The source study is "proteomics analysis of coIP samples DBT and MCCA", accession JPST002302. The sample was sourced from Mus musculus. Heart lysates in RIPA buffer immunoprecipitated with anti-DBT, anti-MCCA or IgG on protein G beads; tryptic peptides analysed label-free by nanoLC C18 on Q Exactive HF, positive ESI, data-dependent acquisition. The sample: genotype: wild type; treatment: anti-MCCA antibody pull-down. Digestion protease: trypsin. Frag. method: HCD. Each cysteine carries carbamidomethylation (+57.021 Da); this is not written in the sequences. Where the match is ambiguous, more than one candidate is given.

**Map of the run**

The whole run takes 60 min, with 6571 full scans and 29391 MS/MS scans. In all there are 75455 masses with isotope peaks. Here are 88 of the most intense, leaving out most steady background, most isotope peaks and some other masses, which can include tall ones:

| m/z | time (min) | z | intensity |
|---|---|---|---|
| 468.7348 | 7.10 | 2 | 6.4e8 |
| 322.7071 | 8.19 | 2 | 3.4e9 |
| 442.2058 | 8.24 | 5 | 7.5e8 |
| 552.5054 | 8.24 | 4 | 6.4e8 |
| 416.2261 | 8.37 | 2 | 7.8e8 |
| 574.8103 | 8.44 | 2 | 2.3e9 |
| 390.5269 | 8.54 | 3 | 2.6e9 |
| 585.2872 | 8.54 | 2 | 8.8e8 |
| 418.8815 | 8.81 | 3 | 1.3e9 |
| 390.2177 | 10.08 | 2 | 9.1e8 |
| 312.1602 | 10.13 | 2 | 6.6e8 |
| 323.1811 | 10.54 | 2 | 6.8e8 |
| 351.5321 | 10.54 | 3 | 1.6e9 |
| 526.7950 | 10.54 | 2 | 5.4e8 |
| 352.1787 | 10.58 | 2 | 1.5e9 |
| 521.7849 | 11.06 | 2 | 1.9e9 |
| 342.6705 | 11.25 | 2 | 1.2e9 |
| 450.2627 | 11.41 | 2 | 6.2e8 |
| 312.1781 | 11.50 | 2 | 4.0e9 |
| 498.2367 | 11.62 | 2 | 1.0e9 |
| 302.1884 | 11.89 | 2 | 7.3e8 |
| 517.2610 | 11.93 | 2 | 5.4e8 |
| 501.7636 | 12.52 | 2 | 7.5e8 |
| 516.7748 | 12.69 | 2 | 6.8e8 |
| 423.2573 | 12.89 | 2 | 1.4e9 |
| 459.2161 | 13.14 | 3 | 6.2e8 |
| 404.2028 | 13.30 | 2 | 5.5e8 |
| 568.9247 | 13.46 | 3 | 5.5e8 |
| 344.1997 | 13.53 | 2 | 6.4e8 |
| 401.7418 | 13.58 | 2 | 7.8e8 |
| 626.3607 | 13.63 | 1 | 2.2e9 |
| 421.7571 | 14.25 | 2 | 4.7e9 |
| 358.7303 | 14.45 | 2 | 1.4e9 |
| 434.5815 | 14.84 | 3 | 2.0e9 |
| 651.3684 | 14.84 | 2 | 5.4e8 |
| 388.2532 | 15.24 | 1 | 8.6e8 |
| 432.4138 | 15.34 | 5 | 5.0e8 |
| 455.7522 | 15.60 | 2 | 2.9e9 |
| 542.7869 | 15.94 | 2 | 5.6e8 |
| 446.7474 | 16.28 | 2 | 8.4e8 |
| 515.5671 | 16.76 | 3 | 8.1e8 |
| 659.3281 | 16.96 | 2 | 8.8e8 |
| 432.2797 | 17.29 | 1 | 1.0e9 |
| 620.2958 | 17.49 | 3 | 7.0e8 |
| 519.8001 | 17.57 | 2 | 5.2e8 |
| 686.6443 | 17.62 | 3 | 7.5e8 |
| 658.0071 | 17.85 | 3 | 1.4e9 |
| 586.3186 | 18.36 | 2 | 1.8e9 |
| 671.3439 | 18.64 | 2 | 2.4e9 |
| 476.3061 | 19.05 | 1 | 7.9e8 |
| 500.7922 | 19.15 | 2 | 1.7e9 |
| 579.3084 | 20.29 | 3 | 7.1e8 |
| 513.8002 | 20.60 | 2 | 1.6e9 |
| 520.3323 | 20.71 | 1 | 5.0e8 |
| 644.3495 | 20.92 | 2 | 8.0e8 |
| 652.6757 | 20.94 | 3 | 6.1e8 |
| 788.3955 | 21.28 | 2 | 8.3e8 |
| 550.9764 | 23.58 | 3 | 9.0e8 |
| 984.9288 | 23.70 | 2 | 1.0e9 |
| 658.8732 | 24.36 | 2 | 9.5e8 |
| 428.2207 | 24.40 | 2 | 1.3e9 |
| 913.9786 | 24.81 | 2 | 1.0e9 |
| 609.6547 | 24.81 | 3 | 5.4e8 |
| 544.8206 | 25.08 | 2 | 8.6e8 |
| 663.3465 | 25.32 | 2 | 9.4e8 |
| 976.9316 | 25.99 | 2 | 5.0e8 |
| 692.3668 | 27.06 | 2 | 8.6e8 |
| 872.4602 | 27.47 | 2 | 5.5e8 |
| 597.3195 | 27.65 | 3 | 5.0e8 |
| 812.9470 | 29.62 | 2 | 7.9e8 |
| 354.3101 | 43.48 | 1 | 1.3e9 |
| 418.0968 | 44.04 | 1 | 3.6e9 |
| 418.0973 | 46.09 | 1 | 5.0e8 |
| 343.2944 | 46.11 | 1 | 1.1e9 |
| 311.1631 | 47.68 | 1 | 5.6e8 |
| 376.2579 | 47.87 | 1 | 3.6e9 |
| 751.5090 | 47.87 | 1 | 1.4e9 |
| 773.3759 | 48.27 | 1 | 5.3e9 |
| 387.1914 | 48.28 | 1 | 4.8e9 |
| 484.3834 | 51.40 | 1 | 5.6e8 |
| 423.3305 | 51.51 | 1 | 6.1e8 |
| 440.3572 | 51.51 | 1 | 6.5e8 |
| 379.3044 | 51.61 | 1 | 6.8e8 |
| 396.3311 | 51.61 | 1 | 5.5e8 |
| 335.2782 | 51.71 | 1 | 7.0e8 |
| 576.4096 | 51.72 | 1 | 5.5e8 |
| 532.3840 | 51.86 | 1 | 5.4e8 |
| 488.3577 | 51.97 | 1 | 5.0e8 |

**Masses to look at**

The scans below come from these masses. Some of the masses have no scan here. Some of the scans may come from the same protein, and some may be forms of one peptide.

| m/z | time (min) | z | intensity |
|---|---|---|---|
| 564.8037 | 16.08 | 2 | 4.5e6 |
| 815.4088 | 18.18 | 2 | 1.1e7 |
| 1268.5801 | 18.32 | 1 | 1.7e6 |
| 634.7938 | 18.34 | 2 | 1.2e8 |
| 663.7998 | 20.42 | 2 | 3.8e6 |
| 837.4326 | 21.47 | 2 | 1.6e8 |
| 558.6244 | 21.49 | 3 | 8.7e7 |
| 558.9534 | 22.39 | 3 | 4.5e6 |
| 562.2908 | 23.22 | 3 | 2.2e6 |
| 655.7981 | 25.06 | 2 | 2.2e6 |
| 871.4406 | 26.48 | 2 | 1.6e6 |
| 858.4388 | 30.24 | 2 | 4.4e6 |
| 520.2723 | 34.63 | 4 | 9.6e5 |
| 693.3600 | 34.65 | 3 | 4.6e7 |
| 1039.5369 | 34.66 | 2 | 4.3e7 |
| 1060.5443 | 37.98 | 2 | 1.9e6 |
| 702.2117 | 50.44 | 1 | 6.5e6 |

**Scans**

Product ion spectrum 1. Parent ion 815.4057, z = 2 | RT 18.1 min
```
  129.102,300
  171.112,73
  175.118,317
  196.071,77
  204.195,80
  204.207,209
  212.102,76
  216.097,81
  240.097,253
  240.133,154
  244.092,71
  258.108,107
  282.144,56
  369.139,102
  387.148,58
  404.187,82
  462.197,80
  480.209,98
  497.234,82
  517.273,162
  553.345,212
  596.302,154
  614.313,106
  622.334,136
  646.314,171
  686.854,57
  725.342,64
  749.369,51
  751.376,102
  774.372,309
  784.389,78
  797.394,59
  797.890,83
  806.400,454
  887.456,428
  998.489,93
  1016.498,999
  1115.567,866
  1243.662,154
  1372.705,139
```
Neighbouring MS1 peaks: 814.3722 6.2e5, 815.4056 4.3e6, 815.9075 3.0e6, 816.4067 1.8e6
Match: [Acetyl]-TNEKVELQELNDR (high)
Source protein: Desmin (Des, P31001) (or a close relative)
Peak identities:
mz,ion
175.118,y(1)
404.187,y(3)
517.273,y(4)
646.314,y(5)
774.372,y(6)
887.456,y(7)
1016.498,y(8)
1115.567,y(9)
1243.662,y(10)
622.334,y(10)²⁺
1372.705,y(11)
686.854,y(11)²⁺
258.108,b(2)
387.148,b(3)
614.313,b(5)
998.489,y(8)-H2O
240.097,b(2)-H2O
369.139,b(3)-H2O
497.234,b(4)-H2O
596.302,b(5)-H2O
725.342,b(6)-H2O
806.400,precursor-H2O²⁺
216.097,int. NE-CO
244.092,int. NE

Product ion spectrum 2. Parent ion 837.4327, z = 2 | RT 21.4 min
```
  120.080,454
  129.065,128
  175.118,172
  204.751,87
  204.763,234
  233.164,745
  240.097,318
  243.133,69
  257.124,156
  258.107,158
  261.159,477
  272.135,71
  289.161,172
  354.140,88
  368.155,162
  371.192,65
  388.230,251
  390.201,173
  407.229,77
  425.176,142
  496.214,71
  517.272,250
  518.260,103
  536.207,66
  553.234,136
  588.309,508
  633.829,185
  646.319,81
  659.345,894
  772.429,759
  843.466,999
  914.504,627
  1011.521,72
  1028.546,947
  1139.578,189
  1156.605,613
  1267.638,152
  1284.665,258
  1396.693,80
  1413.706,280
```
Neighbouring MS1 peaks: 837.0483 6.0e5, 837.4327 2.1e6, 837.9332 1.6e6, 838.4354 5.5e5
Match: FLEQQNAALAAEVNR (very high)
Source protein: Desmin (Des, P31001)
Peak identities:
mz,ion
175.118,y(1)
289.161,y(2)
388.230,y(3)
517.272,y(4)
588.309,y(5)
659.345,y(6)
772.429,y(7)
843.466,y(8)
914.504,y(9)
1028.546,y(10)
1156.605,y(11)
1284.665,y(12)
1413.706,y(13)
261.159,b(2)
390.201,b(3)
518.260,b(4)
646.319,b(5)
272.135,y(2)-NH3
1011.521,y(10)-NH3
1267.638,y(12)-NH3
633.829,y(12)-H2O²⁺
1139.578,b(11)-H2O
233.164,a(2)
240.097,int. EQ-H2O
243.133,int. LE
257.124,int. QQ
258.107,int. EQ
371.192,int. LEQ
120.080,imm F

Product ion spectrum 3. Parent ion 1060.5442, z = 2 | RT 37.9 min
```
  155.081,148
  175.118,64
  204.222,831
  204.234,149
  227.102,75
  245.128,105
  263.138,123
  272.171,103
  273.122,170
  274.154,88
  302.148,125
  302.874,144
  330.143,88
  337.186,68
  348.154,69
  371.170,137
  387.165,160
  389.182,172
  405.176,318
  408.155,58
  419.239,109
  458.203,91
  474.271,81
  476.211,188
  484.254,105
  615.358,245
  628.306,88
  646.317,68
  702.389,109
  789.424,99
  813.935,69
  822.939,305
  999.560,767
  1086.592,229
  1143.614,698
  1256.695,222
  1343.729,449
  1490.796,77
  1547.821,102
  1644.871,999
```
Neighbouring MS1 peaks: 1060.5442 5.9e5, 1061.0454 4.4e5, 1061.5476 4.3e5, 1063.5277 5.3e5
Match: [Acetyl]-TFGGAPGFSLGSPLSSPVFPR (moderate)
Source protein: Desmin (Des, P31001), if the peptide is right
Peak identities:
mz,ion
175.118,y(1)
272.171,y(2)
419.239,y(3)
615.358,y(5)
702.389,y(6)
789.424,y(7)
999.560,y(9)
1086.592,y(10)
1143.614,y(11)
1256.695,y(12)
1343.729,y(13)
1490.796,y(14)
1547.821,y(15)
1644.871,y(16)
822.939,y(16)²⁺
348.154,b(3)
405.176,b(4)
476.211,b(5)
813.935,y(16)-H2O²⁺
273.122,b(2)-H2O
330.143,b(3)-H2O
387.165,b(4)-H2O
458.203,b(5)-H2O
263.138,a(2)
155.081,int. PG
245.128,int. FP
302.148,int. PGF
389.182,int. PGFS

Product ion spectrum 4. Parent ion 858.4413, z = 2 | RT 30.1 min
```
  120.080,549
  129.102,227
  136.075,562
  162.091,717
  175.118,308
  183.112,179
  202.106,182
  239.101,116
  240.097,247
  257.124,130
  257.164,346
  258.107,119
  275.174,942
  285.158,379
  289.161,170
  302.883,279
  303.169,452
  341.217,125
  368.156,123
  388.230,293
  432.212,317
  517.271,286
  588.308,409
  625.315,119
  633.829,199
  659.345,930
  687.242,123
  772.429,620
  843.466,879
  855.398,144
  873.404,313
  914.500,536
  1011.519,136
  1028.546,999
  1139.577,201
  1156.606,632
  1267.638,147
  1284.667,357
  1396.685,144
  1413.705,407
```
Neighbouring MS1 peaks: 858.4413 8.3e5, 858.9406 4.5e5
Compared with scan 2, the neutral mass is about 42.02 Da heavier. The peaks in common include that scan's y(6), y(7), y(8), y(9), y(10), y(11), y(12) and y(13). Moved by the same mass: that scan's b(2) to 303.169, b(3) to 432.212.
Match: [Acetyl]-FLEQQNAALAAEVNR (low)
Source protein: Desmin (Des, P31001), if the peptide is right
Peak identities:
mz,ion
175.118,y(1)
289.161,y(2)
388.230,y(3)
517.271,y(4)
588.308,y(5)
659.345,y(6)
772.429,y(7)
843.466,y(8)
914.500,y(9)
1028.546,y(10)
1156.606,y(11)
1284.667,y(12)
1413.705,y(13)
303.169,b(2)
432.212,b(3)
873.404,b(7)
1011.519,y(10)-NH3
1139.577,y(11)-NH3
1267.638,y(12)-NH3
633.829,y(12)-H2O²⁺
1396.685,y(13)-NH3
285.158,b(2)-H2O
855.398,b(7)-H2O
162.091,a(1)
275.174,a(2)
240.097,int. EQ-H2O
257.124,int. QQ
258.107,int. EQ
120.080,imm F

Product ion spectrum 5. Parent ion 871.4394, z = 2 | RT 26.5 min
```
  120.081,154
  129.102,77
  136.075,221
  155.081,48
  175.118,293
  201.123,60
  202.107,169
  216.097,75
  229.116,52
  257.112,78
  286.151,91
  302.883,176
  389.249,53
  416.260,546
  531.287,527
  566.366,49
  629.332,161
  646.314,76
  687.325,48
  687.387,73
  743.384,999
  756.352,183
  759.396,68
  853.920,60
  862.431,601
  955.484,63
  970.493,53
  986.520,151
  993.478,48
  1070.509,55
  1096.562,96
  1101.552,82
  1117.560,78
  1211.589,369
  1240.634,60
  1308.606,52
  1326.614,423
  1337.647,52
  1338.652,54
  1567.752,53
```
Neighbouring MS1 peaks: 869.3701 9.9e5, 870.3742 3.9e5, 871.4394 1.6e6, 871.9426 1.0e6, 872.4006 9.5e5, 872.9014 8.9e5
Match: [Acetyl]-VDVERDNLIDDLQR (moderate)
Source protein: Desmin (Des, P31001), if the peptide is right
Peak identities:
mz,ion
175.118,y(1)
416.260,y(3)
531.287,y(4)
646.314,y(5)
759.396,y(6)
986.520,y(8)
1101.552,y(9)
629.332,y(10)²⁺
743.384,y(12)²⁺
257.112,b(2)
756.352,b(6)
1096.562,b(9)
1211.589,b(10)
1326.614,b(11)
1567.752,b(13)
286.151,y(2)-NH3
1240.634,y(10)-NH3
1308.606,b(11)-H2O
229.116,a(2)
862.431,precursor-H2O²⁺

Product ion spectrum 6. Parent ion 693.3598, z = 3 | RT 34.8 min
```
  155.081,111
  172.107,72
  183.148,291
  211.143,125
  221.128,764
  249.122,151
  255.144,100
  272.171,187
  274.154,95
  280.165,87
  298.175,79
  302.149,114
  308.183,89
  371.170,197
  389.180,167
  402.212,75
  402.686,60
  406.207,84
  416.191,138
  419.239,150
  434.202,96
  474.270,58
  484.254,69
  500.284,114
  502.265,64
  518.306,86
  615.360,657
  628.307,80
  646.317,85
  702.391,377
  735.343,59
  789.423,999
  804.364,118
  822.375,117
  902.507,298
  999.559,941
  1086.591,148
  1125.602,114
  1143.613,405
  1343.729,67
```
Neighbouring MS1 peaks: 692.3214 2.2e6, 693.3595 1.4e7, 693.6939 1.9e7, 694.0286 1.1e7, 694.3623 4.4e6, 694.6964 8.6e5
Match: TFGGAPGFSLGSPLSSPVFPR (very high)
Source protein: Desmin (Des, P31001)
Peak identities:
mz,ion
272.171,y(2)
419.239,y(3)
518.306,y(4)
615.360,y(5)
308.183,y(5)²⁺
702.391,y(6)
789.423,y(7)
902.507,y(8)
999.559,y(9)
500.284,y(9)²⁺
1086.591,y(10)
1143.613,y(11)
1343.729,y(13)
249.122,b(2)
434.202,b(5)
735.343,b(8)
822.375,b(9)
255.144,y(2)-NH3
402.212,y(3)-NH3
1125.602,y(11)-H2O
416.191,b(5)-H2O
804.364,b(9)-H2O
221.128,a(2)
406.207,a(5)
155.081,int. PG
183.148,int. PL-CO
211.143,int. PL
280.165,int. SPL-H2O
298.175,int. SPL
302.149,int. PGF
389.180,int. PGFS
502.265,int. PGFSL

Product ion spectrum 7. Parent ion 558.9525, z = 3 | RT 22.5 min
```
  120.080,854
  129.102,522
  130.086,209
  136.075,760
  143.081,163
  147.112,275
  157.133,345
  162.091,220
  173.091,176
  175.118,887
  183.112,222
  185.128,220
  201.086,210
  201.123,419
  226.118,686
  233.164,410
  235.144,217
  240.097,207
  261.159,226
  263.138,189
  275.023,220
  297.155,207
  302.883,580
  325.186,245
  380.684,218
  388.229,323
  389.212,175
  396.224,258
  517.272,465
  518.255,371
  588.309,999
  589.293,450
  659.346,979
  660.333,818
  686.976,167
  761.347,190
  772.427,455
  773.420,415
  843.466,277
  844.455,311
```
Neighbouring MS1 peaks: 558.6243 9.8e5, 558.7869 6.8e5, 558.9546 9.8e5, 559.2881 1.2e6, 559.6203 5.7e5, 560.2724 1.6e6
Match: FLEQQN[Deamidated]AALAAEVNR (low) / FLEQQ[Deamidated]NAALAAEVNR (very low) / FLEQ[Deamidated]QNAALAAEVNR (very low)
Localization is not certain.
Source protein: Desmin (Des, P31001)
Peak identities for the leading candidate:
mz,ion
175.118,y(1)
388.229,y(3)
517.272,y(4)
588.309,y(5)
659.346,y(6)
772.427,y(7)
843.466,y(8)
261.159,b(2)
518.255,b(4)
761.347,b(6)
233.164,a(2)
143.081,int. AA
157.133,int. AL-CO
173.091,int. AE-CO
185.128,int. AL
201.086,int. AE
120.080,imm F

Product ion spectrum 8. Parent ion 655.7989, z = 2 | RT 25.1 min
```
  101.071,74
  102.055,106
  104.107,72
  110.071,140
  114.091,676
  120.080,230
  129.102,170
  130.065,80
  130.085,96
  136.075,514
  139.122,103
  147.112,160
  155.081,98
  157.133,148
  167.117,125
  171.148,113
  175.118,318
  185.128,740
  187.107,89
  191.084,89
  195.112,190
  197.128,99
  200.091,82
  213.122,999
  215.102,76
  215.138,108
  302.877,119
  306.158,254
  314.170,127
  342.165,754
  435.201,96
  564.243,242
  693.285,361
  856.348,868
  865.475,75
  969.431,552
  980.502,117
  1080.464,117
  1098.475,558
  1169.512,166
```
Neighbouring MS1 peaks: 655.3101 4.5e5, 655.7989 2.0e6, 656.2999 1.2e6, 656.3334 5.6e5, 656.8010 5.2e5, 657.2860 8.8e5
Match: [Acetyl]-VAELYEEEMR (moderate)
Source protein: Desmin (Des, P31001), if the peptide is right
Peak identities:
mz,ion
175.118,y(1)
306.158,y(2)
435.201,y(3)
564.243,y(4)
693.285,y(5)
856.348,y(6)
969.431,y(7)
1098.475,y(8)
1169.512,y(9)
213.122,b(2)
342.165,b(3)
1080.464,y(8)-H2O
195.112,b(2)-H2O
114.091,a(1)
185.128,a(2)
314.170,a(3)
102.055,imm E
136.075,imm Y

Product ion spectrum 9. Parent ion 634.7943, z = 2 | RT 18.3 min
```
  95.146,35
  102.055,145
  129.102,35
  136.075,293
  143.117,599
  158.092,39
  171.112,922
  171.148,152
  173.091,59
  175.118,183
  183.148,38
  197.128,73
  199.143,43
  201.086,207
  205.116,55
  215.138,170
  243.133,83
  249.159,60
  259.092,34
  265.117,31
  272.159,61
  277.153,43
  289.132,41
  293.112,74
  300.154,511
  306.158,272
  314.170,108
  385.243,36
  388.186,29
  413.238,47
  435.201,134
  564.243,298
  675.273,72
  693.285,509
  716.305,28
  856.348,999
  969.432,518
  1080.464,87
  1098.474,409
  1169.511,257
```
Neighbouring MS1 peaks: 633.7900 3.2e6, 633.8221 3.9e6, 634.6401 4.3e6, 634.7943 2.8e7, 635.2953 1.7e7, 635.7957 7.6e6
Match: VAELYEEEMR (very high)
Source protein: Desmin (Des, P31001)
Peak identities:
mz,ion
175.118,y(1)
306.158,y(2)
435.201,y(3)
564.243,y(4)
693.285,y(5)
856.348,y(6)
969.432,y(7)
1098.474,y(8)
1169.511,y(9)
171.112,b(2)
300.154,b(3)
413.238,b(4)
158.092,y(1)-NH3
289.132,y(2)-NH3
675.273,y(5)-H2O
1080.464,y(8)-H2O
143.117,a(2)
272.159,a(3)
385.243,a(4)
173.091,int. AE-CO
201.086,int. AE
215.138,int. EL-CO
243.133,int. EL
249.159,int. LY-CO
259.092,int. EE
265.117,int. YE-CO
277.153,int. LY
293.112,int. YE
314.170,int. AEL
102.055,imm E
136.075,imm Y

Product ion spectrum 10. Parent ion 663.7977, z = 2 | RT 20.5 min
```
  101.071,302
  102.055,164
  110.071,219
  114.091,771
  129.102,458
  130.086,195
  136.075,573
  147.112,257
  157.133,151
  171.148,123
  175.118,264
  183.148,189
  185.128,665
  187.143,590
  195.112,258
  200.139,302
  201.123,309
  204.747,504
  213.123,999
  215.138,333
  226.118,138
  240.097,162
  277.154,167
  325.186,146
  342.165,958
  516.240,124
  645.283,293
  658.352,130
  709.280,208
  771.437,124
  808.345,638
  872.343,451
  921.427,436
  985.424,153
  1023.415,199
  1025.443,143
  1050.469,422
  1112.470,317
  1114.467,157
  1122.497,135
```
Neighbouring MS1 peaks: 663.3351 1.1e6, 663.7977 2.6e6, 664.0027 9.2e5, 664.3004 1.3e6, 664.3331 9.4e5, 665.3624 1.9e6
Match: [Acetyl]-VAELYEEEM[Oxidation]R (moderate)
Source protein: Desmin (Des, P31001), if the peptide is right
Peak identities:
mz,ion
175.118,y(1)
709.280,y(5)
872.343,y(6)
985.424,y(7)
1114.467,y(8)
213.123,b(2)
342.165,b(3)
516.240,y(4)-CH4SO
645.283,y(5)-CH4SO
808.345,y(6)-CH4SO
921.427,y(7)-CH4SO
1050.469,y(8)-CH4SO
195.112,b(2)-H2O
114.091,a(1)
185.128,a(2)
277.154,int. LY
102.055,imm E
136.075,imm Y

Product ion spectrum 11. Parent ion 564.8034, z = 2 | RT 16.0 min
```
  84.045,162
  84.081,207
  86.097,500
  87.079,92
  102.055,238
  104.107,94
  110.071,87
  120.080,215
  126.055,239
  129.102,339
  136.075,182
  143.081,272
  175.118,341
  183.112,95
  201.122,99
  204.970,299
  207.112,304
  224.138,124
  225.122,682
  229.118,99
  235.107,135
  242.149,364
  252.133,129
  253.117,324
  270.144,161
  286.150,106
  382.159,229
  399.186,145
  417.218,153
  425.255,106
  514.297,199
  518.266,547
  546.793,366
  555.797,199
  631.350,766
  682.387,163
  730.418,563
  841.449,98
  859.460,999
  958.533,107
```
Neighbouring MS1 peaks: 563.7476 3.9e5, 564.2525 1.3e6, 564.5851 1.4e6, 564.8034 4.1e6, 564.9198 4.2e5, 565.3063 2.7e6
Match: [Acetyl]-QVEVLTNQR (moderate)
Source protein: Desmin (Des, P31001), if the peptide is right
Peak identities:
mz,ion
175.118,y(1)
417.218,y(3)
518.266,y(4)
631.350,y(5)
730.418,y(6)
859.460,y(7)
958.533,y(8)
270.144,b(2)
399.186,b(3)
286.150,y(2)-NH3
841.449,y(7)-H2O
252.133,b(2)-H2O
253.117,b(2)-NH3
382.159,b(3)-NH3
143.081,a(1)
242.149,a(2)
555.797,precursor-H2O²⁺
201.122,int. VE-CO
229.118,int. VE
84.045,imm E-H2O
86.097,imm L/I
102.055,imm E

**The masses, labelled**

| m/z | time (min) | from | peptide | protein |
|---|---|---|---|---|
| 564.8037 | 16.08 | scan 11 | [Acetyl]-QVEVLTNQR (uncertain) | Des, if the peptide is right |
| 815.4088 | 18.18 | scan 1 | [Acetyl]-TNEKVELQELNDR | Des (or a close relative) |
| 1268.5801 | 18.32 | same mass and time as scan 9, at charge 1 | VAELYEEEMR | Des |
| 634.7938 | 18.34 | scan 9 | VAELYEEEMR | Des |
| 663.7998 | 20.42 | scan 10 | [Acetyl]-VAELYEEEM[Oxidation]R (uncertain) | Des, if the peptide is right |
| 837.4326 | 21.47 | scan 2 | FLEQQNAALAAEVNR | Des |
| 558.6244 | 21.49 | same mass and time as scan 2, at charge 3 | FLEQQNAALAAEVNR | Des |
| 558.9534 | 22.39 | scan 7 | FLEQQN[Deamidated]AALAAEVNR (site uncertain) | Des |
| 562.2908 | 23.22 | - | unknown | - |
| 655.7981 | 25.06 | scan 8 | [Acetyl]-VAELYEEEMR (uncertain) | Des, if the peptide is right |
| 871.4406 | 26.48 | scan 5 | [Acetyl]-VDVERDNLIDDLQR (uncertain) | Des, if the peptide is right |
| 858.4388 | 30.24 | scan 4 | [Acetyl]-FLEQQNAALAAEVNR (uncertain) | Des, if the peptide is right |
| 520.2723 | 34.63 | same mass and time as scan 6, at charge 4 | TFGGAPGFSLGSPLSSPVFPR | Des |
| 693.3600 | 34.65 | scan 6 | TFGGAPGFSLGSPLSSPVFPR | Des |
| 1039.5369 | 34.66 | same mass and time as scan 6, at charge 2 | TFGGAPGFSLGSPLSSPVFPR | Des |
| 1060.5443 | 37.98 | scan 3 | [Acetyl]-TFGGAPGFSLGSPLSSPVFPR (uncertain) | Des, if the peptide is right |
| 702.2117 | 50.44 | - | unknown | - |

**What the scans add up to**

- Scans 1, 2, 6, 7 and 9: 4 peptides of Desmin (Des, P31001). These scans cover residues 17-37, 105-117, 127-141 and 150-159 of its 469 residues. 1 of the peptides could also come from a close relative. Scans 3, 4, 5, 8, 10 and 11 may belong here too.